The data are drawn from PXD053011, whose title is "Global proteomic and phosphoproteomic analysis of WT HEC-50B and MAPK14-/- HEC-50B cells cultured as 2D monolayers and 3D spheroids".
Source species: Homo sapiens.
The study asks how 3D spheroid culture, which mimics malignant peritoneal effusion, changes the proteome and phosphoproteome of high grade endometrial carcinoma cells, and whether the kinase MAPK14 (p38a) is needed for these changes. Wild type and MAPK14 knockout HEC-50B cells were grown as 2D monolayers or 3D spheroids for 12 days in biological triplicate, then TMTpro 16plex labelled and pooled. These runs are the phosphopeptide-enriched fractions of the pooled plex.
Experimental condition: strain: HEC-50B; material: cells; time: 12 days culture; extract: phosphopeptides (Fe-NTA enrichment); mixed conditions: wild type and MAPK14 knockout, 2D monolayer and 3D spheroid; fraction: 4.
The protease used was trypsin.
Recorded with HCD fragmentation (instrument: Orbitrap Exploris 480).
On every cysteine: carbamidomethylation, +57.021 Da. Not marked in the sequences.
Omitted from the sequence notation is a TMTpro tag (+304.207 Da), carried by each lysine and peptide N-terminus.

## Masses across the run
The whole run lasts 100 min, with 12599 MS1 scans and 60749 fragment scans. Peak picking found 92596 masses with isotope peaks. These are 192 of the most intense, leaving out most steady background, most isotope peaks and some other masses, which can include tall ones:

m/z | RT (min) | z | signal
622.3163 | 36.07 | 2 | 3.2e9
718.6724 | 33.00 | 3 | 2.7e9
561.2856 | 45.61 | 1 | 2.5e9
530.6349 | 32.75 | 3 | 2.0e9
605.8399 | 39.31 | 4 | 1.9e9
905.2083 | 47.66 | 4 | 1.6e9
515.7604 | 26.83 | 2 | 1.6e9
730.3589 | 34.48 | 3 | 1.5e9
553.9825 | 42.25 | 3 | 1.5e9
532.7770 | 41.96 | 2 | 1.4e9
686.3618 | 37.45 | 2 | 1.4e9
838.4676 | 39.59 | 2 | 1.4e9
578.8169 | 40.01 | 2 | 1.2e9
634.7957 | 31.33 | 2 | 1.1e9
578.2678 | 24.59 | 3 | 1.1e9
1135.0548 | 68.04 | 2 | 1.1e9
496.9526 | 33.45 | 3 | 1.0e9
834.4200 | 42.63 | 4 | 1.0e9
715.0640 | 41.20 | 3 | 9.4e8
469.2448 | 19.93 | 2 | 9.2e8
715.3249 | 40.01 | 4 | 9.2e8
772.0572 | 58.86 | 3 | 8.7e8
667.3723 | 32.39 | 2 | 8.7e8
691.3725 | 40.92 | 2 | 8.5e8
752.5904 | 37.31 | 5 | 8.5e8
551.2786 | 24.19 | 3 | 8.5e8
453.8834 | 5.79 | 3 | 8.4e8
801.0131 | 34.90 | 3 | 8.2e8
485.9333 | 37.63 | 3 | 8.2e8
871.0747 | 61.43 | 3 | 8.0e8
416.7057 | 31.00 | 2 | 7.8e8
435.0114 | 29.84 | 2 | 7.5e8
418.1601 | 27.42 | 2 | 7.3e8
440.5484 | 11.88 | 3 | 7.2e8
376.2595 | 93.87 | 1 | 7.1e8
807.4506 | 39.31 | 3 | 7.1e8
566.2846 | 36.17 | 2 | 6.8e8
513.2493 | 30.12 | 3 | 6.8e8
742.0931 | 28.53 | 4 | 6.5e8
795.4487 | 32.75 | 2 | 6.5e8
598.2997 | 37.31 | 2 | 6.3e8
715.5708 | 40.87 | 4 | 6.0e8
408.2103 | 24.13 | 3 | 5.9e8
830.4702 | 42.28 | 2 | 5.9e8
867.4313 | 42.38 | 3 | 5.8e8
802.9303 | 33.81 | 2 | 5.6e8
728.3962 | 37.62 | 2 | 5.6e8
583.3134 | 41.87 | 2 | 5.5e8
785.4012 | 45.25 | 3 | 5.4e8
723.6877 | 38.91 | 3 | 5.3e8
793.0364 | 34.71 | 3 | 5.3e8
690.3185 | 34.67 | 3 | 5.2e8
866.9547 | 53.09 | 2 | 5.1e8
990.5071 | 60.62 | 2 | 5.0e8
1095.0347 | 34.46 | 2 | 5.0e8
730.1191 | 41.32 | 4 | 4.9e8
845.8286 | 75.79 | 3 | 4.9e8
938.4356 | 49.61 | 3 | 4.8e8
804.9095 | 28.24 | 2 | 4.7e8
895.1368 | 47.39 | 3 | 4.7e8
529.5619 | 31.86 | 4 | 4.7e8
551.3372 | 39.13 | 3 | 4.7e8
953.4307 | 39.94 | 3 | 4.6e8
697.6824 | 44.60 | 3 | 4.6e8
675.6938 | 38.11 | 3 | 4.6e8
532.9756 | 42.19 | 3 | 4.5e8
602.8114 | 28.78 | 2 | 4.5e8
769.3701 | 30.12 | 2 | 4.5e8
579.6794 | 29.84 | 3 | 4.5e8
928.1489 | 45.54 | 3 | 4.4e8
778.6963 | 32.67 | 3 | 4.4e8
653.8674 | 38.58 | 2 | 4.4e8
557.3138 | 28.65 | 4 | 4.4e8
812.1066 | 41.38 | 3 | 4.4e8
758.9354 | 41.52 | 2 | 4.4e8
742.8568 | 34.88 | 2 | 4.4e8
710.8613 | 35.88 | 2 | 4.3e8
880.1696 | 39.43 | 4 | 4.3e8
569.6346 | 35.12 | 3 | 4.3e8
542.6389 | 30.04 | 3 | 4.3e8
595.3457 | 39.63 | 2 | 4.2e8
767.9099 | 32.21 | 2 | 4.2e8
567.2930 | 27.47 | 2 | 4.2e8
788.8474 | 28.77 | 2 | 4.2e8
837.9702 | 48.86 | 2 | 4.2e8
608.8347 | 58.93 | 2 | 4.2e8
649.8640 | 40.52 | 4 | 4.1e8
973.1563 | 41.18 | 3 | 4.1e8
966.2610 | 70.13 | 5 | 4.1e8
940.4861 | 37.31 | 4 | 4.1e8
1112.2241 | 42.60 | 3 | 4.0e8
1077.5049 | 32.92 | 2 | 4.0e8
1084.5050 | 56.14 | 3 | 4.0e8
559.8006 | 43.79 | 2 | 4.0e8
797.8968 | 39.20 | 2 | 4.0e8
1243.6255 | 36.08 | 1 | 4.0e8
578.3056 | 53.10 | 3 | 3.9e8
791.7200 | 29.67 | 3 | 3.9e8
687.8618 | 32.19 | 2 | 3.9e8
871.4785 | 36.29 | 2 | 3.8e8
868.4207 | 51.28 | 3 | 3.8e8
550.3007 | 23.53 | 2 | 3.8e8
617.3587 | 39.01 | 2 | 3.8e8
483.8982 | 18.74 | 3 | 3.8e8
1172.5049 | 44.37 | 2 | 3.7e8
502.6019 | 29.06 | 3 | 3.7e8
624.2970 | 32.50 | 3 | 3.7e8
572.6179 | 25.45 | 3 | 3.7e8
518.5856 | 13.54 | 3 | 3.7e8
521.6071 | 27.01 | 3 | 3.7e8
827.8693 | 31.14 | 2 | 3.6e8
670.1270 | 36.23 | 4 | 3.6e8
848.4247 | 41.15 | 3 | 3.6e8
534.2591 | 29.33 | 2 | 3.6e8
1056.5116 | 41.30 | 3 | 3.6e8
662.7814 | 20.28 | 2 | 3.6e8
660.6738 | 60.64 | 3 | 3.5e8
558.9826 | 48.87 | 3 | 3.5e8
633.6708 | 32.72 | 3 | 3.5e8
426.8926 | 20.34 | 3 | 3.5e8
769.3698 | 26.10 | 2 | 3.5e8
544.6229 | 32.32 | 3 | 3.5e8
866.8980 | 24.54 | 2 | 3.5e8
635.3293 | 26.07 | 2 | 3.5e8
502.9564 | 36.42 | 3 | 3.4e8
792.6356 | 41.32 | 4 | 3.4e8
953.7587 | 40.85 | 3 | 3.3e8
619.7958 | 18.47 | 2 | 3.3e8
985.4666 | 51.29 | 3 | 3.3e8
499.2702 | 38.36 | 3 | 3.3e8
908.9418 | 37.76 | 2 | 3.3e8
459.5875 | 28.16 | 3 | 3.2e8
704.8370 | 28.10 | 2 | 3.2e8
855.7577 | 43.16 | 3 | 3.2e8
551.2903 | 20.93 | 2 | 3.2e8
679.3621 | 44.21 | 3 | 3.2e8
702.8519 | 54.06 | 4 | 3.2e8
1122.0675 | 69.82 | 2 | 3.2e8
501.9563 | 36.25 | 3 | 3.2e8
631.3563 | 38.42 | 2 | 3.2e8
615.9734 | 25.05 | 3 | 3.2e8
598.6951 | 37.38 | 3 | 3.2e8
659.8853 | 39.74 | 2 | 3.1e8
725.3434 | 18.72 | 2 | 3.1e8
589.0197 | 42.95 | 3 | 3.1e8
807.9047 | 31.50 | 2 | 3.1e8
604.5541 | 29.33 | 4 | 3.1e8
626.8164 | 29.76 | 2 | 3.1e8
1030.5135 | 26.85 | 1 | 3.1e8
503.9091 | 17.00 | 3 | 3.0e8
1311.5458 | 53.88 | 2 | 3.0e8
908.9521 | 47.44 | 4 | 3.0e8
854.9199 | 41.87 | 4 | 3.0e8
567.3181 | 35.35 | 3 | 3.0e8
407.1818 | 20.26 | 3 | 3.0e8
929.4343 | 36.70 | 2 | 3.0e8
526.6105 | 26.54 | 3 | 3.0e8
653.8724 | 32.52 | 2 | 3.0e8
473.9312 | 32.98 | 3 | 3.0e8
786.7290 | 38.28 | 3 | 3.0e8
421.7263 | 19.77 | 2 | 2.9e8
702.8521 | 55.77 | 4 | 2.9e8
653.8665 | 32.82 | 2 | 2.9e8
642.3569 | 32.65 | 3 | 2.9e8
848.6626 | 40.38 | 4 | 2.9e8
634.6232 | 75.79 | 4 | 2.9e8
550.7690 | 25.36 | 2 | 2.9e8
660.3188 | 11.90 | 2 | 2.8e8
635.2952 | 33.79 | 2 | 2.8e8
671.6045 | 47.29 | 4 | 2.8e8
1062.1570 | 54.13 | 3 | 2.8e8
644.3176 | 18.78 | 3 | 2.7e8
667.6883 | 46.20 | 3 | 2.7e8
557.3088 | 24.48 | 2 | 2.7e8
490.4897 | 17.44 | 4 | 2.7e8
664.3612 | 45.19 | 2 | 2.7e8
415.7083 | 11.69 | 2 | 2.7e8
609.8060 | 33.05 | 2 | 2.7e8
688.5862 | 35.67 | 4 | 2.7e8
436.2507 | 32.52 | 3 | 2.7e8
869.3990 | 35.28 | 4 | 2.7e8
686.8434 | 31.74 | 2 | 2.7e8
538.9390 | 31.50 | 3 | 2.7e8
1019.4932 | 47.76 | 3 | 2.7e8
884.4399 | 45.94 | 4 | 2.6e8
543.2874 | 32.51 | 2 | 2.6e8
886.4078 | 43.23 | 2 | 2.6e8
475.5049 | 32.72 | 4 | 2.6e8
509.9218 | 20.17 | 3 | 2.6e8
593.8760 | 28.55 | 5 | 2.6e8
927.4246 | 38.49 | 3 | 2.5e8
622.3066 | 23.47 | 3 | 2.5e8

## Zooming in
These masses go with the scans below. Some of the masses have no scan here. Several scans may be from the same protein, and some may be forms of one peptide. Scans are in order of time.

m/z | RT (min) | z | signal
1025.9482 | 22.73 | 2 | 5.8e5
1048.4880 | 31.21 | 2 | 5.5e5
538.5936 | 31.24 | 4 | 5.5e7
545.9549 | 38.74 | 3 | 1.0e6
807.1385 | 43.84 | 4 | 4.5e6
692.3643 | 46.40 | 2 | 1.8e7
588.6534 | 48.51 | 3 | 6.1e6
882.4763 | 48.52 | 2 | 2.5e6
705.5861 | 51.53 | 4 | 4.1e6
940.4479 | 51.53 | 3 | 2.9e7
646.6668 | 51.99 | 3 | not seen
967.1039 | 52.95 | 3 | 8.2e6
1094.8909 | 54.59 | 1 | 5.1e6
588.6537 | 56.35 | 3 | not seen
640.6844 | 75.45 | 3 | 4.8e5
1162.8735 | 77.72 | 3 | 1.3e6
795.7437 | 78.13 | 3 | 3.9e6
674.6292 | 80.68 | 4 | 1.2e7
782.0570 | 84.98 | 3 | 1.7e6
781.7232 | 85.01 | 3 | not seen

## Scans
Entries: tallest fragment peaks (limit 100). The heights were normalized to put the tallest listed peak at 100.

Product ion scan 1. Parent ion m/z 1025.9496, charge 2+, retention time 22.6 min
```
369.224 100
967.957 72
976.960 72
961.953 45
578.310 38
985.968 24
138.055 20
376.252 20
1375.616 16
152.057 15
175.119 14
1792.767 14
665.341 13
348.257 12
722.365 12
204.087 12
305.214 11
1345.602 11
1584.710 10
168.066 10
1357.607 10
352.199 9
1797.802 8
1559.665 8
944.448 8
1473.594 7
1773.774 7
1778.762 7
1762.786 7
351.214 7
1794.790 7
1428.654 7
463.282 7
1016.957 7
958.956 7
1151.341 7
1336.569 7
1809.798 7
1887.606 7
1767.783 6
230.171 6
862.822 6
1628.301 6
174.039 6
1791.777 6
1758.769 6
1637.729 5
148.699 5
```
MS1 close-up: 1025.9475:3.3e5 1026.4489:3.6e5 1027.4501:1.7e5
Peak assignments: 175.119 = y1 +R | 369.224 = y3 +PP | 1473.594 = y15 | 376.252 = b1 +A | 463.282 = b2 +S | 578.310 = b3 +D | 665.341 = b4 +S | 722.365 = b5 +G | 1428.654 = b13 | 351.214 = y3-H2O | 352.199 = y3-NH3 | 1375.616 = y15-H3PO4 | 1584.710 = b15-H3PO4 | 348.257 = a1 | 976.960 = p-H3PO4²⁺ | 305.214 = intact tag
Peptide call: ASDSGPSSSSSSSSS[Phospho]PPR
Reliability: 0.65
Also possible: none
From: Isoform 3 of Drebrin (DBN1, Q16643-3), if the peptide is right

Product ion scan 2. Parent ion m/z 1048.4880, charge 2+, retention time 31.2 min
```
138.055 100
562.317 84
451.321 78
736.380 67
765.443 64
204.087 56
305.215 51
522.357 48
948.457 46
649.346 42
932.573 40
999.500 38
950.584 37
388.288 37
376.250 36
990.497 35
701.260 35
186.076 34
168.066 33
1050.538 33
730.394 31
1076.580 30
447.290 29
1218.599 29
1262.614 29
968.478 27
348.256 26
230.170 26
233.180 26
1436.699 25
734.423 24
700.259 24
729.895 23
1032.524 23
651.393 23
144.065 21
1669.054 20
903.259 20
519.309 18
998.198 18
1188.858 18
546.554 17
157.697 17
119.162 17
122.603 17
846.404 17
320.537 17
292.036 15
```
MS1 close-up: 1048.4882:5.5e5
Peak assignments: 451.321 = y1 +K | 522.357 = y2 +A | 651.393 = y3 +E | 765.443 = y4 +N | 376.250 = b1 +A | 447.290 = b2 +A | 562.317 = b3 +D | 649.346 = b4 +S | 736.380 = b5 +S | 948.457 = b7 +PD | 1050.538 = y7-H3PO4 | 1262.614 = y9-H3PO4 | 1436.699 = y11-H3PO4 | 348.256 = a1 | 999.500 = p-H3PO4²⁺ | 305.215 = intact tag
Peptide call: AADSSPDTS[Phospho]DNEAK
Reliability: 0.70
Also possible: AADSSPDT[Phospho]SDNEAK (prob. 0.30)
The doubt is over which residue is modified.
From: Homeobox protein Hox-C10 (HOXC10, Q9NYD6)

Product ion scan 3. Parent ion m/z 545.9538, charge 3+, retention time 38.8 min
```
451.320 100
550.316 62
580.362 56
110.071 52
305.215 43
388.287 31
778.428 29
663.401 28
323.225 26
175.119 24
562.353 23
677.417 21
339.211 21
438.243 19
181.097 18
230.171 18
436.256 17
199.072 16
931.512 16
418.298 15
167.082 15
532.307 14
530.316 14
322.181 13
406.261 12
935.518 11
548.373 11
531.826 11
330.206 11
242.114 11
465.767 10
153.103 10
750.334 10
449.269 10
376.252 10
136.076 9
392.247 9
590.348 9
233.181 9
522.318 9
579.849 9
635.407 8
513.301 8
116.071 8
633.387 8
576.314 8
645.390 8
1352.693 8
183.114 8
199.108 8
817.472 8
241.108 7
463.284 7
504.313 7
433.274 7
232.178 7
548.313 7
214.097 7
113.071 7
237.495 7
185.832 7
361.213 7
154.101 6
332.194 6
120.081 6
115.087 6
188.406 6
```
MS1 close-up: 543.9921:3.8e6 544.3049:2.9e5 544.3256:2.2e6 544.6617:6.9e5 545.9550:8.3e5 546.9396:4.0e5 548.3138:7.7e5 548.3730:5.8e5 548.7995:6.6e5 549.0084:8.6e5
Peak assignments: 451.320 = y1 +K | 580.362 = y2 +E | 677.417 = y3 +P | 339.211 = y3²⁺ | 392.247 = b1 +S | 449.269 = b2 +G | 550.316 = b3 +T | 663.401 = b4 +L | 778.428 = b5 +D | 562.353 = y2-H2O | 330.206 = y3-H2O²⁺ | 438.243 = y5-H3PO4²⁺ | 532.307 = b3-H2O | 645.390 = b4-H2O | 522.318 = a3 | 635.407 = a4 | 513.301 = p-H3PO4³⁺ | 305.215 = intact tag
Peptide call: SGTLDT[Phospho]PEK
Reliability: 0.99
Also possible: none
From: MKI67 FHA domain-interacting nucleolar phosphoprotein (NIFK, Q9BYG3)

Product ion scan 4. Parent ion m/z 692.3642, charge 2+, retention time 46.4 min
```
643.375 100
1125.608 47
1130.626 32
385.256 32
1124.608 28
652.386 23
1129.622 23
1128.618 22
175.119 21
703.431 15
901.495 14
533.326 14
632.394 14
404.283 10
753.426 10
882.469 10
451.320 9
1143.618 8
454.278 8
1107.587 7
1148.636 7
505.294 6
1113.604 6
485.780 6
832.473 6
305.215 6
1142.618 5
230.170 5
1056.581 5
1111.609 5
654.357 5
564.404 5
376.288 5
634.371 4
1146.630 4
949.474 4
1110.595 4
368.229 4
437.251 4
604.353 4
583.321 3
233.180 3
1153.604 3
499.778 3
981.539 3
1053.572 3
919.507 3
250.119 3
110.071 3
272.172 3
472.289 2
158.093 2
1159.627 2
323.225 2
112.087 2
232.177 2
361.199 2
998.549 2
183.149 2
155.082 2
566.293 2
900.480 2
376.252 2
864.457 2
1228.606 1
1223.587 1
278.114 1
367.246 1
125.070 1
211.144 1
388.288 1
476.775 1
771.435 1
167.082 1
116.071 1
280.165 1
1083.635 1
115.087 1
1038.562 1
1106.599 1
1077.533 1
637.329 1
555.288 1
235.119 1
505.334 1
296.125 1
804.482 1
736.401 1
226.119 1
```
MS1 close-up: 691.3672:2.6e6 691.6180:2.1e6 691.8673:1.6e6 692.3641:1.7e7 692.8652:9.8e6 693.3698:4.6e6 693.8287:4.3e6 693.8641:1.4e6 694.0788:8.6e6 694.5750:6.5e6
Peak assignments: 175.119 = y1 +R | 385.256 = y3 +PL | 404.283 = b1 +V | 533.326 = b2 +E | 632.394 = b3 +V | 703.431 = b4 +A | 832.473 = b5 +E | 158.093 = y1-NH3 | 367.246 = y3-H2O | 368.229 = y3-NH3 | 454.278 = y4-H3PO4 | 583.321 = y5-H3PO4 | 654.357 = y6-H3PO4 | 753.426 = y7-H3PO4 | 882.469 = y8-H3PO4 | 901.495 = b6-H3PO4 | 998.549 = b7-H3PO4 | 376.288 = a1 | 505.334 = a2 | 804.482 = a5 | 643.375 = p-H3PO4²⁺ | 183.149 = internal PL-CO | 211.144 = internal PL | 112.087 = imm(R-NH3) | 305.215 = intact tag
Peptide call: VEVAES[Phospho]PLR
Reliability: 0.99
Also possible: none
From: Nuclear pore complex protein Nup88 (NUP88, Q99567)

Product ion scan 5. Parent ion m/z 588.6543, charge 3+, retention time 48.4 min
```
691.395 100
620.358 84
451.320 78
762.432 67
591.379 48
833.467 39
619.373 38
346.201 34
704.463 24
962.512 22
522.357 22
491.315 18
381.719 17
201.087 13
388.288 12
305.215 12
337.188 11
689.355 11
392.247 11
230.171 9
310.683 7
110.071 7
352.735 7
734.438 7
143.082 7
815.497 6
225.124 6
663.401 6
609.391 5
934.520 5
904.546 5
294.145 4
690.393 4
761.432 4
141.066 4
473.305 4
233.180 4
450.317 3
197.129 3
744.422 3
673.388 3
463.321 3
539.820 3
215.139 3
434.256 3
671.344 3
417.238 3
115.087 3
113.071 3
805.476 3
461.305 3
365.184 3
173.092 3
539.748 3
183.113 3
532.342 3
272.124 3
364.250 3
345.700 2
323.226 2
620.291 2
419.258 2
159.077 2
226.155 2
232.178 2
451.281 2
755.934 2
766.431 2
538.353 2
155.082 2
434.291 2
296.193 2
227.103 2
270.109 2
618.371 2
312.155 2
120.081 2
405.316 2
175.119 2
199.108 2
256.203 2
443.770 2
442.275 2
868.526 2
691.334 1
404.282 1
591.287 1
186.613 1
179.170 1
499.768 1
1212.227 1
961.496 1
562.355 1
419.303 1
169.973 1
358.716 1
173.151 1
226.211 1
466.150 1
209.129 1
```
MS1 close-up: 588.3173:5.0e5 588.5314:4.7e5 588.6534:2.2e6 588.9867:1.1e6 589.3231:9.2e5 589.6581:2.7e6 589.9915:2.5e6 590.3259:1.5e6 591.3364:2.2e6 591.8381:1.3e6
Peak assignments: 451.320 = y1 +K | 522.357 = y2 +A | 689.355 = y3 +S[Phospho] | 392.247 = b1 +S | 491.315 = b2 +V | 620.358 = b3 +E | 691.395 = b4 +A | 762.432 = b5 +A | 833.467 = b6 +A | 962.512 = b7 +E | 434.291 = y1-NH3 | 591.379 = y3-H3PO4 | 671.344 = y3-H2O | 296.193 = y3-H3PO4²⁺ | 704.463 = y4-H3PO4 | 352.735 = y4-H3PO4²⁺ | 904.546 = y6-H3PO4 | 473.305 = b2-H2O | 673.388 = b4-H2O | 744.422 = b5-H2O | 364.250 = a1 | 463.321 = a2 | 663.401 = a4 | 734.438 = a5 | 805.476 = a6 | 934.520 = a7 | 115.087 = internal AA-CO | 143.082 = internal AA | 173.092 = internal EA-CO | 201.087 = internal EA | 272.124 = internal EAA | 305.215 = intact tag
Peptide call: SVEAAAELS[Phospho]AK
Reliability: 0.99
Also possible: none
From: Parathymosin (PTMS, P20962)

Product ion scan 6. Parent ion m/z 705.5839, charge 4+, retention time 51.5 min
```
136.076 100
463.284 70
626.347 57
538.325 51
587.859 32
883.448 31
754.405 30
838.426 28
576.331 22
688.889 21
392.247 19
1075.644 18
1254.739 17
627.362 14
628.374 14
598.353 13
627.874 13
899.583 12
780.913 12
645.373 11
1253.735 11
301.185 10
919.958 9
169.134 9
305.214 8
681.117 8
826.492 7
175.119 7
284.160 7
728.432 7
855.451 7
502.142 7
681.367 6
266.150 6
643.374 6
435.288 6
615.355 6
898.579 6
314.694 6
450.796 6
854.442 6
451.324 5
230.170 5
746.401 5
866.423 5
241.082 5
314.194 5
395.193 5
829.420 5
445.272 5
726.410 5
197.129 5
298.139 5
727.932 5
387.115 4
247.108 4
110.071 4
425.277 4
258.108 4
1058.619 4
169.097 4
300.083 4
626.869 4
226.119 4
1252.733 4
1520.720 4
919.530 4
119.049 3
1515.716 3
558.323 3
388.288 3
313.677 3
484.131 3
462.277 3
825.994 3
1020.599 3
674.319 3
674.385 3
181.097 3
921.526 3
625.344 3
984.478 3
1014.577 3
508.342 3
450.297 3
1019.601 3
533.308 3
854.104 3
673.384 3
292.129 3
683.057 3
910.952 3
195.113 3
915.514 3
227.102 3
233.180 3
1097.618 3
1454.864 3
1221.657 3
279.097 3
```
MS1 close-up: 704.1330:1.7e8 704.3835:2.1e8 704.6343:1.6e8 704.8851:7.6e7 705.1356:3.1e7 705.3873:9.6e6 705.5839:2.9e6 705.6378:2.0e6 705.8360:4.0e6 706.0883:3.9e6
Peak assignments: 175.119 = y1 +R | 425.277 = y4²⁺ +ELK | 1075.644 = y6 +PE | 538.325 = y6²⁺ | 587.859 = y7²⁺ +V | 645.373 = y8²⁺ +D | 688.889 = y9²⁺ +S | 746.401 = y10²⁺ +D | 392.247 = b1 +S | 463.284 = b2 +A | 626.347 = b3 +Y | 754.405 = b4 +Q | 883.448 = b5 +E | 1058.619 = y6-NH3 | 780.913 = y11-H3PO4²⁺ | 838.426 = y12-H3PO4²⁺ | 919.958 = y13-H3PO4²⁺ | 984.478 = y14-H3PO4²⁺ | 445.272 = b2-H2O | 866.423 = b5-NH3 | 435.288 = a2 | 598.353 = a3 | 726.410 = a4 | 855.451 = a5 | 169.134 = internal VP-CO | 197.129 = internal VP | 227.102 = internal PE | 258.108 = internal QE | 279.097 = internal YD | 292.129 = internal YQ | 136.076 = imm(Y) | 305.214 = intact tag
Peptide call: SAYQEYDS[Phospho]DSDVPEELKR
Reliability: 0.90
Also possible: none
From: Syndetin (VPS50, Q96JG6)

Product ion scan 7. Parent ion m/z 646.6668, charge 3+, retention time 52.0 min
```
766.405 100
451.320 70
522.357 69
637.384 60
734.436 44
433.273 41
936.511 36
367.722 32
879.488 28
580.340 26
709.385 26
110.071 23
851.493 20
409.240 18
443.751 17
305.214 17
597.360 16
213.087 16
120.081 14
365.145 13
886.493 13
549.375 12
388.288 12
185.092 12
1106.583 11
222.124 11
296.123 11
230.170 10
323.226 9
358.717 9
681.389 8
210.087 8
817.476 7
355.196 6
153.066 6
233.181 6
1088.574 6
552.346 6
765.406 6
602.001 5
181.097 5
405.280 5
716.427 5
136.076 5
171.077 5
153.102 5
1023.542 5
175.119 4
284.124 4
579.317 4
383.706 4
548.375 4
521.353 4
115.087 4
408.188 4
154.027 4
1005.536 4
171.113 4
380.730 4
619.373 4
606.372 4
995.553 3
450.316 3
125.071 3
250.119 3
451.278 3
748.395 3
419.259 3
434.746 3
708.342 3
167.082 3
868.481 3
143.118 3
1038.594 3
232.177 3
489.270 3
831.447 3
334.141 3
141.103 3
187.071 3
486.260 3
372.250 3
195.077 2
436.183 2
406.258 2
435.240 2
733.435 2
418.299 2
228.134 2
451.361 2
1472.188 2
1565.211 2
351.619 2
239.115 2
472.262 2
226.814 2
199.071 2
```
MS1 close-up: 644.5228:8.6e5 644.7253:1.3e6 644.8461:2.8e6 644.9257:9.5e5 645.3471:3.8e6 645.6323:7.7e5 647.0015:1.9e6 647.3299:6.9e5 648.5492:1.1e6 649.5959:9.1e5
Peak assignments: 451.320 = y1 +K | 522.357 = y2 +A | 637.384 = y3 +D | 734.436 = y4 +P | 367.722 = y4²⁺ | 433.273 = b1 +Q | 580.340 = b2 +F | 709.385 = b3 +E | 766.405 = b4 +G | 879.488 = b5 +L | 936.511 = b6 +G | 1023.542 = b7 +S | 619.373 = y3-H2O | 716.427 = y4-H2O | 358.717 = y4-H2O²⁺ | 817.476 = y5-H3PO4 | 409.240 = y5-H3PO4²⁺ | 748.395 = b4-H2O | 1005.536 = b7-H2O | 1106.583 = b8-H3PO4 | 405.280 = a1 | 552.346 = a2 | 681.389 = a3 | 851.493 = a5 | 995.553 = a7 | 143.118 = internal GL-CO | 171.113 = internal GL | 185.092 = internal PD-CO | 187.071 = internal EG | 213.087 = internal PD | 228.134 = internal GLG | 284.124 = internal PDA | 334.141 = internal FEG | 120.081 = imm(F) | 305.214 = intact tag
Peptide call: QFEGLGST[Phospho]PDAK
Reliability: 0.99
Also possible: none
From: E3 ubiquitin-protein ligase RNF169 (RNF169, Q8NCN4)

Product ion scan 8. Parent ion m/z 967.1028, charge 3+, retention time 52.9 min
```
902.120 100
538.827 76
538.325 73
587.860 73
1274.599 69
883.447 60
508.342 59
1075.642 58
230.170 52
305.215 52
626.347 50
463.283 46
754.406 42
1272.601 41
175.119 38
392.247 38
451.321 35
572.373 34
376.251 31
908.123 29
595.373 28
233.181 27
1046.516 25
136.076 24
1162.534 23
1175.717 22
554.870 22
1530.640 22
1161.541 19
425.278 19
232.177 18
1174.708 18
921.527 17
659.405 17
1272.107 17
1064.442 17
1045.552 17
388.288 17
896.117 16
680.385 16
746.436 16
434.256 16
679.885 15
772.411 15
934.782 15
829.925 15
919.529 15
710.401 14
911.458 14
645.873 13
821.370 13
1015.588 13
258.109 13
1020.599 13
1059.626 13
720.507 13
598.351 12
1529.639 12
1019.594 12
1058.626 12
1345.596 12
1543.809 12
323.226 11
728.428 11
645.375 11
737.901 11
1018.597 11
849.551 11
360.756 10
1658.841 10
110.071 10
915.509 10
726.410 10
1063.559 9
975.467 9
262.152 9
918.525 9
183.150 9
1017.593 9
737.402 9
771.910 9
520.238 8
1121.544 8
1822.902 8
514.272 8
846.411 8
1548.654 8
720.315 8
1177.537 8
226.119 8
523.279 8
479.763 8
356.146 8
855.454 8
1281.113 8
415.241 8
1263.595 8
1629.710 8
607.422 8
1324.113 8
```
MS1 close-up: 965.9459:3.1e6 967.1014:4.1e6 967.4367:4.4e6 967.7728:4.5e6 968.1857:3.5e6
Against scan 6, the neutral mass is about 79.98 Da heavier. The peaks in common include that scan's b4, b5, y1, y4²⁺, y6, y6²⁺, y7²⁺ and y8²⁺.
Peak assignments: 175.119 = y1 +R | 607.422 = y2 +K | 720.507 = y3 +L | 360.756 = y3²⁺ | 849.551 = y4 +E | 425.278 = y4²⁺ | 1075.642 = y6 +PE | 538.325 = y6²⁺ | 1174.708 = y7 +V | 587.860 = y7²⁺ | 645.375 = y8²⁺ +D | 392.247 = b1 +S | 463.283 = b2 +A | 626.347 = b3 +Y | 754.406 = b4 +Q | 883.447 = b5 +E | 1046.516 = b6 +Y | 1161.541 = b7 +D | 1058.626 = y6-NH3 | 679.885 = y9-H3PO4²⁺ | 737.402 = y10-H3PO4²⁺ | 1064.442 = y14-H2O²⁺ | 1345.596 = b9-H3PO4 | 598.351 = a3 | 726.410 = a4 | 855.454 = a5 | 356.146 = internal PEE | 136.076 = imm(Y) | 305.215 = intact tag | 538.827 = y6²⁺ 13C | 645.873 = y8²⁺ 13C | 680.385 = y9-H3PO4²⁺ 13C | 737.901 = y10-H3PO4²⁺ 13C | 1059.626 = y6-NH3 13C | 1162.534 = b7 13C | 1175.717 = y7 13C
Peptide call: SAYQEYDS[Phospho]DS[Phospho]DVPEELKR
Reliability: 0.99
Also possible: none
From: Syndetin (VPS50, Q96JG6)

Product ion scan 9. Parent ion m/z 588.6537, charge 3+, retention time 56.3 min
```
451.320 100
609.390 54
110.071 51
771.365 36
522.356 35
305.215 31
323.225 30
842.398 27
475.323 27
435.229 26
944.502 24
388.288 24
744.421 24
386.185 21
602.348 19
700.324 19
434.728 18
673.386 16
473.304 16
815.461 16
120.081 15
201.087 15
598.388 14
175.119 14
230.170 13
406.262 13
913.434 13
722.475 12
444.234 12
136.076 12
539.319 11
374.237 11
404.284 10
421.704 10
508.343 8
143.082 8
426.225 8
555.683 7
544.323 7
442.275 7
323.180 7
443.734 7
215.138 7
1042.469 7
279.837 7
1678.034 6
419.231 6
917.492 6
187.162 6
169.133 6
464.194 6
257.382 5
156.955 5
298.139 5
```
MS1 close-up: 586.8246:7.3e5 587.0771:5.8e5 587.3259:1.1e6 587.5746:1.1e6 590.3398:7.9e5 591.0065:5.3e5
Peak assignments: 451.320 = y1 +K | 522.356 = y2 +A | 609.390 = y3 +S | 722.475 = y4 +L | 700.324 = b3 +S[Phospho]VE | 771.365 = b4 +A | 842.398 = b5 +A | 913.434 = b6 +A | 1042.469 = b7 +E | 473.304 = b2-H3PO4 | 602.348 = b3-H3PO4 | 673.386 = b4-H3PO4 | 744.421 = b5-H3PO4 | 815.461 = b6-H3PO4 | 944.502 = b7-H3PO4 | 143.082 = internal AA | 201.087 = internal EA | 305.215 = intact tag
Peptide call: S[Phospho]VEAAAELSAK
Reliability: 0.99
Also possible: none
From: Parathymosin (PTMS, P20962)

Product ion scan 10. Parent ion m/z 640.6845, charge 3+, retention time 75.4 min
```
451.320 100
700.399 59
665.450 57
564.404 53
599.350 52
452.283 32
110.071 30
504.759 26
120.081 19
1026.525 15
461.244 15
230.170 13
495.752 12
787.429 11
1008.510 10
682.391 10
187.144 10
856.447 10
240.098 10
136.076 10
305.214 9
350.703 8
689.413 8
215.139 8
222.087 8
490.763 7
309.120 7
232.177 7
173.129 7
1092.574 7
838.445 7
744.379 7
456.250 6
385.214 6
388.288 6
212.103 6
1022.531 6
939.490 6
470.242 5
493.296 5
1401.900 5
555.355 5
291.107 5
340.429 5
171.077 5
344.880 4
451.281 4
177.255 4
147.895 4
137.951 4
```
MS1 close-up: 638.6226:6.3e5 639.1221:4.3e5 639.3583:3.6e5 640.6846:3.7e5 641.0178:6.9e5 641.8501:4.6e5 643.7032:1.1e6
Peak assignments: 451.320 = y1 +K | 564.404 = y2 +L | 665.450 = y3 +T | 452.283 = b1 +F | 599.350 = b2 +F | 700.399 = b3 +T | 787.429 = b4 +S | 682.391 = b3-H2O | 856.447 = b5-H3PO4 | 187.144 = internal LT-CO | 215.139 = internal LT | 120.081 = imm(F) | 305.214 = intact tag
Peptide call: FFTSS[Phospho]TSLTLK
Reliability: 0.45
Also possible: FFTSSTS[Phospho]LTLK (prob. 0.30); FFTSST[Phospho]SLTLK (prob. 0.15); FFTS[Phospho]STSLTLK (prob. 0.05)
The doubt is over which residue is modified.
From: Nuclear pore complex protein Nup88 (NUP88, Q99567)

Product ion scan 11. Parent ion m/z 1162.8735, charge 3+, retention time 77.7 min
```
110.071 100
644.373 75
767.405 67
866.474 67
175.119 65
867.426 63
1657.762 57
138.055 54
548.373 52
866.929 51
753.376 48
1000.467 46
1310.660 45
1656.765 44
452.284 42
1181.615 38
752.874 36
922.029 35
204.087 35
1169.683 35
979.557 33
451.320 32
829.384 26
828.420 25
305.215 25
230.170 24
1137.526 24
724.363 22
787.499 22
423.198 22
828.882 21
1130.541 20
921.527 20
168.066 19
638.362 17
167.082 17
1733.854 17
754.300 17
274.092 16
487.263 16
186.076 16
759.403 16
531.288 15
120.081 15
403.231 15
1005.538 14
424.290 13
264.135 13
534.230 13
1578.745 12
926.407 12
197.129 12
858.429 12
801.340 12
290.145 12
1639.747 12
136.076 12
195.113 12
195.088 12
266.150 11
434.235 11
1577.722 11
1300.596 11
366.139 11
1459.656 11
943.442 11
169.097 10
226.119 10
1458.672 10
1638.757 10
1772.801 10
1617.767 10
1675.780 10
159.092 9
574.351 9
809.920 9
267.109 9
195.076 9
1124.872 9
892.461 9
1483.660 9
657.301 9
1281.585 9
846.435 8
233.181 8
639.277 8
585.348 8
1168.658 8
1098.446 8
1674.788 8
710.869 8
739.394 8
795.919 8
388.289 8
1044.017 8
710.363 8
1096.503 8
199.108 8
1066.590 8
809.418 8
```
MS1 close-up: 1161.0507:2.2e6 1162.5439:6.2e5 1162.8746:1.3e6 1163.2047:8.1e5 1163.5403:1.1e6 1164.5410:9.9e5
Peak assignments: 175.119 = y1 +R | 290.145 = y2 +D | 403.231 = y3 +L | 531.288 = y4 +Q | 266.150 = y4²⁺ | 644.373 = y5 +L | 759.403 = y6 +D | 926.407 = y7 +S[Phospho] | 1098.446 = y9 +GD | 452.284 = b1 +F | 638.362 = b2 +W | 767.405 = b3 +E | 866.474 = b4 +V | 979.557 = b5 +I | 1066.590 = b6 +S | 1181.615 = b7 +D | 1310.660 = b8 +E | 724.363 = b9²⁺ +H | 752.874 = b10²⁺ +G | 809.418 = b11²⁺ +I | 866.929 = b12²⁺ +D | 828.420 = y7-H3PO4 | 943.442 = y8-H3PO4 | 1000.467 = y9-H3PO4 | 1137.526 = y10-H3PO4 | 1300.596 = y11-H3PO4 | 1458.672 = y13-H3PO4 | 828.882 = y15-H3PO4²⁺ | 424.290 = a1 | 195.088 = internal HG | 199.108 = internal PT | 267.109 = internal EH | 423.198 = internal HGID | 657.301 = internal PTGTYH | 110.071 = imm(H) | 120.081 = imm(F) | 136.076 = imm(Y) | 159.092 = imm(W) | 305.215 = intact tag | 753.376 = b10²⁺ 13C | 809.920 = b11²⁺ 13C | 829.384 = y15-H3PO4²⁺ 13C | 867.426 = b12²⁺ 13C
Peptide call: FWEVISDEHGIDPTGTYHGDS[Phospho]DLQLDR
Reliability: 0.90
Also possible: none
From: Tubulin beta chain (TUBB, P07437)

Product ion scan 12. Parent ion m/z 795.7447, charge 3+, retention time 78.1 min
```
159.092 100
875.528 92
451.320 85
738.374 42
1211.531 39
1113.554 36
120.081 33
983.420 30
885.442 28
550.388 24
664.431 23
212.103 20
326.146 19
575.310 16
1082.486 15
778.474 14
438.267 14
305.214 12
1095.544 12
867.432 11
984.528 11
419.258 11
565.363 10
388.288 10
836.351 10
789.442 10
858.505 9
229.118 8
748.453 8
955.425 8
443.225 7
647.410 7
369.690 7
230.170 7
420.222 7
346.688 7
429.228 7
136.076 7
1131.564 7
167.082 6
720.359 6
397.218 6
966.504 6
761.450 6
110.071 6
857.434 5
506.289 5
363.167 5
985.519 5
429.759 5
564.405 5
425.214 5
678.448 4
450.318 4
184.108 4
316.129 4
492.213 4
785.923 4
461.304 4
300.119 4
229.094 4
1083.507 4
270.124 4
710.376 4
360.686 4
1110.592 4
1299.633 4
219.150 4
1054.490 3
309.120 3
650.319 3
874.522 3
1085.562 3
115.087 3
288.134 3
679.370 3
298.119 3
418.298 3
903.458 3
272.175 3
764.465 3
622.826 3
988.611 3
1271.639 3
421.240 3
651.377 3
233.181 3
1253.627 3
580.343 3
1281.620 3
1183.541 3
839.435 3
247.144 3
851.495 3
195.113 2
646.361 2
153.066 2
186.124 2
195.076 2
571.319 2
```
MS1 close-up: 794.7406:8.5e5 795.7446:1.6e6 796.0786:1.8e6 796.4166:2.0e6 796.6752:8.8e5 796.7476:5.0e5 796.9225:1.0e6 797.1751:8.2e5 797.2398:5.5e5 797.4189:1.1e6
Peak assignments: 451.320 = y1 +K | 550.388 = y2 +V | 664.431 = y3 +N | 778.474 = y4 +N | 875.528 = y5 +P | 438.267 = y5²⁺ | 988.611 = y6 +I | 419.258 = b1 +N | 506.289 = b2 +S | 836.351 = b4 +S[Phospho]Y | 983.420 = b5 +F | 1082.486 = b6 +V | 1211.531 = b7 +E | 647.410 = y3-NH3 | 761.450 = y4-NH3 | 858.505 = y5-NH3 | 575.310 = b3-H3PO4 | 738.374 = b4-H3PO4 | 885.442 = b5-H3PO4 | 1113.554 = b7-H3PO4 | 1299.633 = b8-H3PO4 | 955.425 = a5 | 1054.490 = a6 | 1183.541 = a7 | 184.108 = internal PN-CO | 212.103 = internal PN | 219.150 = internal FV-CO | 229.094 = internal NN | 229.118 = internal VE | 247.144 = internal FV | 288.134 = internal EW-CO | 298.119 = internal EW-H2O | 316.129 = internal EW | 326.146 = internal PNN | 425.214 = internal PNNV | 120.081 = imm(F) | 136.076 = imm(Y) | 159.092 = imm(W) | 305.214 = intact tag
Peptide call: NSS[Phospho]YFVEWIPNNVK
Reliability: 0.95
Also possible: none
From: Tubulin beta chain (TUBB, P07437) (or a close relative)

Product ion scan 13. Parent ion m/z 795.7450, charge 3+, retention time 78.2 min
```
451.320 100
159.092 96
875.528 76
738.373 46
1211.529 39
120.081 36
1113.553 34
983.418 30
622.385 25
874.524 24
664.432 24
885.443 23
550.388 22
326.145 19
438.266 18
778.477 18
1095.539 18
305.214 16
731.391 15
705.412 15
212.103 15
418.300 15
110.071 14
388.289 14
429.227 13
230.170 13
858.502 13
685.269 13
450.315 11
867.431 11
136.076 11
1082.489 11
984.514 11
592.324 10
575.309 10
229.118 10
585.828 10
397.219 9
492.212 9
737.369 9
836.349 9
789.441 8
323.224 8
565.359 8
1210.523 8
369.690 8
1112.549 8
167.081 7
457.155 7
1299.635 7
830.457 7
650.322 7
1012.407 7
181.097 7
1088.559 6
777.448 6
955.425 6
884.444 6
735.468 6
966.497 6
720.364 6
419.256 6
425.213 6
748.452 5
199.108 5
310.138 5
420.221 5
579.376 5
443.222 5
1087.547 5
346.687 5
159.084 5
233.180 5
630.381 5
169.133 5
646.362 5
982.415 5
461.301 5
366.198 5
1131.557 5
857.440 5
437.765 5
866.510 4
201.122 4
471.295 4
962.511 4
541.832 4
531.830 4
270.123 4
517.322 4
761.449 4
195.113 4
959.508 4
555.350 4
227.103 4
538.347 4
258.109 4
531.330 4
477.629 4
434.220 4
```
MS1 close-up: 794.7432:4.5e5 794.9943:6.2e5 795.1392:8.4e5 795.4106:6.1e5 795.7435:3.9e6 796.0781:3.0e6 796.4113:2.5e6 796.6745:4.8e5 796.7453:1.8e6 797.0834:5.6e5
The same precursor as scan 12 and at about the same time. Shared peaks include that scan's b6, b7, y1, y2, y3, y4, y5 and y5²⁺.
Peak assignments: 451.320 = y1 +K | 550.388 = y2 +V | 664.432 = y3 +N | 778.477 = y4 +N | 875.528 = y5 +P | 438.266 = y5²⁺ | 419.256 = b1 +N | 836.349 = b4 +SS[Phospho]Y | 983.418 = b5 +F | 1082.489 = b6 +V | 1211.529 = b7 +E | 761.449 = y4-NH3 | 858.502 = y5-NH3 | 575.309 = b3-H3PO4 | 738.373 = b4-H3PO4 | 885.443 = b5-H3PO4 | 984.514 = b6-H3PO4 | 1113.553 = b7-H3PO4 | 1299.635 = b8-H3PO4 | 955.425 = a5 | 201.122 = internal VE-CO | 212.103 = internal PN | 229.118 = internal VE | 326.145 = internal PNN | 425.213 = internal PNNV | 120.081 = imm(F) | 136.076 = imm(Y) | 159.092 = imm(W) | 305.214 = intact tag
Peptide call: NSS[Phospho]YFVEWIPNNVK
Reliability: 0.55
Also possible: NS[Phospho]SYFVEWIPNNVK (prob. 0.40)
The doubt is over which residue is modified.
From: Tubulin beta chain (TUBB, P07437) (or a close relative)

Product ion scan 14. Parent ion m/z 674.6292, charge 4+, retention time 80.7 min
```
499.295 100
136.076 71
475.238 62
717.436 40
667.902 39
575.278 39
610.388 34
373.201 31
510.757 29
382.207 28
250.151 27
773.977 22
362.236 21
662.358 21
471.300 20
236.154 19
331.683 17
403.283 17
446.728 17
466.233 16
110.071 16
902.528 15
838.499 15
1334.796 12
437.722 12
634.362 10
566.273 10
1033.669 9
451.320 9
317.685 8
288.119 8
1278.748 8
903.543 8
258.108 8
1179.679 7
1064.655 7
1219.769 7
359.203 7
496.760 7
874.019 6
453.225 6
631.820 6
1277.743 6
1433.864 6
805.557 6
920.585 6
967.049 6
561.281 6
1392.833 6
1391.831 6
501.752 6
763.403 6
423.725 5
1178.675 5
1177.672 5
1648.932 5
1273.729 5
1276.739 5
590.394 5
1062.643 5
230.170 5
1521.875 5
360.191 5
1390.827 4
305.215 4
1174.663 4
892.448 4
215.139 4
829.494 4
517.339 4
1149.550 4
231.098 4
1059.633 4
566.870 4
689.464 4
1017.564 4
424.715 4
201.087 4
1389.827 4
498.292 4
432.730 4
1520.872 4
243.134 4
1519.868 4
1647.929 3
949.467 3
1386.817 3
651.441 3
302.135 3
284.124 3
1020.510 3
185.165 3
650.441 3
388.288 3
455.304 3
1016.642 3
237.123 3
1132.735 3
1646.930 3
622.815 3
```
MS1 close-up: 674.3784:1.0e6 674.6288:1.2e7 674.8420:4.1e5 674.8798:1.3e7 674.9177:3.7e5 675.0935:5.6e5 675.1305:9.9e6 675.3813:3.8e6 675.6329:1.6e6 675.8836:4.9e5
Peak assignments: 451.320 = y1 +K | 805.557 = y4 +VVR | 403.283 = y4²⁺ | 920.585 = y5 +D | 1033.669 = y6 +L | 517.339 = y6²⁺ | 1132.735 = y7 +V | 566.870 = y7²⁺ | 1219.769 = y8 +S | 610.388 = y8²⁺ | 1334.796 = y9 +D | 667.902 = y9²⁺ | 1433.864 = y10 +V | 717.436 = y10²⁺ | 773.977 = y11²⁺ +L | 838.499 = y12²⁺ +E | 874.019 = y13²⁺ +A | 902.528 = y14²⁺ +G | 967.049 = y15²⁺ +E | 1017.564 = y16²⁺ +T | 362.236 = b1 +G | 499.295 = b2 +H | 250.151 = b2²⁺ | 662.358 = b3 +Y | 331.683 = b3²⁺ | 763.403 = b4 +T | 382.207 = b4²⁺ | 892.448 = b5 +E | 446.728 = b5²⁺ | 949.467 = b6 +G | 475.238 = b6²⁺ | 1020.510 = b7 +A | 510.757 = b7²⁺ | 1149.550 = b8 +E | 575.278 = b8²⁺ | 631.820 = b9²⁺ +L | 590.394 = y2-NH3 | 689.464 = y3-NH3 | 1016.642 = y6-NH3 | 829.494 = y12-H2O²⁺ | 373.201 = b4-H2O²⁺ | 437.722 = b5-H2O²⁺ | 466.233 = b6-H2O²⁺ | 501.752 = b7-H2O²⁺ | 566.273 = b8-H2O²⁺ | 622.815 = b9-H2O²⁺ | 471.300 = a2 | 634.362 = a3 | 201.087 = internal AE | 215.139 = internal EL-CO | 231.098 = internal TE | 243.134 = internal EL | 258.108 = internal EGA | 284.124 = internal VDS-H2O | 288.119 = internal TEG | 302.135 = internal VDS | 110.071 = imm(H) | 136.076 = imm(Y) | 305.215 = intact tag
Peptide call: GHYTEGAELVDSVLDVVRK
Reliability: 0.99
Also possible: none
From: Tubulin beta chain (TUBB, P07437) (or a close relative)

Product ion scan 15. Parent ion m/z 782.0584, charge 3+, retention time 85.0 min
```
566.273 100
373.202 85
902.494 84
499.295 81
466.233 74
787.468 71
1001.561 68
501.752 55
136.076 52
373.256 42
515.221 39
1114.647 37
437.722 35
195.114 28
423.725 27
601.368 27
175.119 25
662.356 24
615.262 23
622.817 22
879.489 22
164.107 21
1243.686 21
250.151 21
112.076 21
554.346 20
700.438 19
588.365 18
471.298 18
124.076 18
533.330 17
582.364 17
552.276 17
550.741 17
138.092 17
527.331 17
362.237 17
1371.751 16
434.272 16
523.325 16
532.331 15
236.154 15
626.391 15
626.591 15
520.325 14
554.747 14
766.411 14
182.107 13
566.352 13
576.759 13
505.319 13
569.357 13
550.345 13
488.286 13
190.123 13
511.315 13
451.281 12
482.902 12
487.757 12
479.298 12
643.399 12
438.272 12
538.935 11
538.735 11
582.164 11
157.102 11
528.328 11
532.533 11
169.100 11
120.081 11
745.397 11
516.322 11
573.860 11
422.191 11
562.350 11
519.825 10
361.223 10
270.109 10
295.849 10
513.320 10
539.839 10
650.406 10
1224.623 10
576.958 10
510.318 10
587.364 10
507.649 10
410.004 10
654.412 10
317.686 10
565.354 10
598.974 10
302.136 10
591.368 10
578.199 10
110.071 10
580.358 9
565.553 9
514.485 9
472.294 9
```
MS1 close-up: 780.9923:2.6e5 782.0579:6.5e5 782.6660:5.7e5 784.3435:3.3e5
Peak assignments: 175.119 = y1 +R | 373.256 = y3 +VV | 488.286 = y4 +D | 601.368 = y5 +L | 700.438 = y6 +V | 787.468 = y7 +S | 902.494 = y8 +D | 1001.561 = y9 +V | 1114.647 = y10 +L | 1243.686 = y11 +E | 1371.751 = y13 +GA | 362.237 = b1 +G | 499.295 = b2 +H | 250.151 = b2²⁺ | 662.356 = b3 +Y | 422.191 = b4²⁺ +T[Phospho] | 515.221 = b6²⁺ +EG | 550.741 = b7²⁺ +A | 615.262 = b8²⁺ +E | 745.397 = b4-H3PO4 | 373.202 = b4-H3PO4²⁺ | 437.722 = b5-H3PO4²⁺ | 466.233 = b6-H3PO4²⁺ | 501.752 = b7-H3PO4²⁺ | 566.273 = b8-H3PO4²⁺ | 622.817 = b9-H3PO4²⁺ | 471.298 = a2 | 302.136 = internal VDS | 110.071 = imm(H) | 136.076 = imm(Y)
Peptide call: GHYT[Phospho]EGAELVDSVLDVVR isolated at M+1
Reliability: 0.99
Also possible: none
From: Tubulin beta chain (TUBB, P07437) (or a close relative)

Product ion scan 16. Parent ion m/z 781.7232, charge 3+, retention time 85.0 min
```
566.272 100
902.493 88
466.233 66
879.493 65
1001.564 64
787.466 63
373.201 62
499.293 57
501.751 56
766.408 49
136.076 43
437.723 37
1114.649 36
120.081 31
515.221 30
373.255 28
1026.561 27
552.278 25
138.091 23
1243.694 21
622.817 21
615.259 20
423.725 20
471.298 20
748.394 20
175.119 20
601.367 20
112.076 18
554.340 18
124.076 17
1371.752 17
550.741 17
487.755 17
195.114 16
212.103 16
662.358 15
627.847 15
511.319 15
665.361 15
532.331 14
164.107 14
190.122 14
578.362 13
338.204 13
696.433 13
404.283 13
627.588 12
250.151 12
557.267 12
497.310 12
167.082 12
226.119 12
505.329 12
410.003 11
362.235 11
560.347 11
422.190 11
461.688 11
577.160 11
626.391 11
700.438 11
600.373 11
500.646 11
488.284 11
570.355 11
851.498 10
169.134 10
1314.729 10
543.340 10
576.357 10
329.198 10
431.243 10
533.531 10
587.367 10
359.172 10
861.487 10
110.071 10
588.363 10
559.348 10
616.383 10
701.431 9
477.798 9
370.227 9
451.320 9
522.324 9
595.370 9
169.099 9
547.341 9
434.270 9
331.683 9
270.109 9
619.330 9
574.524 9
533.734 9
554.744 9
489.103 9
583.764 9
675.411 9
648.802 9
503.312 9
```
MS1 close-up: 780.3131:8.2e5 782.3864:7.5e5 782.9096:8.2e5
Relative to scan 14, this peptide measures about 352.34 Da lighter. The peaks in common include that scan's b1, b2, b2²⁺, b3 and b3²⁺.
Peak assignments: 175.119 = y1 +R | 373.255 = y3 +VV | 488.284 = y4 +D | 601.367 = y5 +L | 700.438 = y6 +V | 787.466 = y7 +S | 902.493 = y8 +D | 1001.564 = y9 +V | 1114.649 = y10 +L | 1243.694 = y11 +E | 1314.729 = y12 +A | 1371.752 = y13 +G | 362.235 = b1 +G | 499.293 = b2 +H | 250.151 = b2²⁺ | 662.358 = b3 +Y | 331.683 = b3²⁺ | 422.190 = b4²⁺ +T[Phospho] | 515.221 = b6²⁺ +EG | 550.741 = b7²⁺ +A | 615.259 = b8²⁺ +E | 373.201 = b4-H3PO4²⁺ | 437.723 = b5-H3PO4²⁺ | 466.233 = b6-H3PO4²⁺ | 501.751 = b7-H3PO4²⁺ | 566.272 = b8-H3PO4²⁺ | 622.817 = b9-H3PO4²⁺ | 471.298 = a2 | 110.071 = imm(H) | 136.076 = imm(Y)
Peptide call: GHYT[Phospho]EGAELVDSVLDVVR
Reliability: 0.99
Also possible: none
From: Tubulin beta chain (TUBB, P07437) (or a close relative)

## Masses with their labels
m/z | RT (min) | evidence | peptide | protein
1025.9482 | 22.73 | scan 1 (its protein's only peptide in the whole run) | ASDSGPSSSSSSSSS[Phospho]PPR (uncertain) | DBN1, if the peptide is right (rests on one peptide)
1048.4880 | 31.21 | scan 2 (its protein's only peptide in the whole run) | AADSSPDTS[Phospho]DNEAK (site uncertain) | HOXC10 (rests on one peptide)
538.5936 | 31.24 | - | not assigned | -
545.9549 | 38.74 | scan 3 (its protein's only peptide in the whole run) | SGTLDT[Phospho]PEK | NIFK (rests on one peptide)
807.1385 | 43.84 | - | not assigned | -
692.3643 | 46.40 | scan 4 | VEVAES[Phospho]PLR | NUP88
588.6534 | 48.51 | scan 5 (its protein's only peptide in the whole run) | SVEAAAELS[Phospho]AK | PTMS (rests on one peptide)
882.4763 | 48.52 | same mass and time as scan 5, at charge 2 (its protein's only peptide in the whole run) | SVEAAAELS[Phospho]AK | PTMS (rests on one peptide)
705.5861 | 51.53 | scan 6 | SAYQEYDS[Phospho]DSDVPEELKR | VPS50
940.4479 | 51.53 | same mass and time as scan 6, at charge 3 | SAYQEYDS[Phospho]DSDVPEELKR | VPS50
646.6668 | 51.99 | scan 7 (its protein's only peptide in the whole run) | QFEGLGST[Phospho]PDAK | RNF169 (rests on one peptide)
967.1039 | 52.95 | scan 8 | SAYQEYDS[Phospho]DS[Phospho]DVPEELKR | VPS50
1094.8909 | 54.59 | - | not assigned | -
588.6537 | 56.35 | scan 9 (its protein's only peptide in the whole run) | S[Phospho]VEAAAELSAK | PTMS (rests on one peptide)
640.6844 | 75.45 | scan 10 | FFTSS[Phospho]TSLTLK (site uncertain) | NUP88
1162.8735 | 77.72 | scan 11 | FWEVISDEHGIDPTGTYHGDS[Phospho]DLQLDR | TUBB
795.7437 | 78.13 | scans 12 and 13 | NSS[Phospho]YFVEWIPNNVK | TUBB (or a close relative)
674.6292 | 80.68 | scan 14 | GHYTEGAELVDSVLDVVRK | TUBB (or a close relative)
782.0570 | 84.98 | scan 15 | GHYT[Phospho]EGAELVDSVLDVVR isolated at M+1 | TUBB (or a close relative)
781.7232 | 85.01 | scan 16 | GHYT[Phospho]EGAELVDSVLDVVR | TUBB (or a close relative)

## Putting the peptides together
- Scans 4 and 10: 2 peptides of Nuclear pore complex protein Nup88 (NUP88, Q99567). These scans cover residues 164-174 and 512-520 of its 741 residues.
- Scans 11, 12, 13, 14, 15 and 16: 4 peptides of Tubulin beta chain (TUBB, P07437). These scans cover residues 20-46, 104-122 and 337-350 of its 444 residues. 3 of the peptides could also come from a close relative.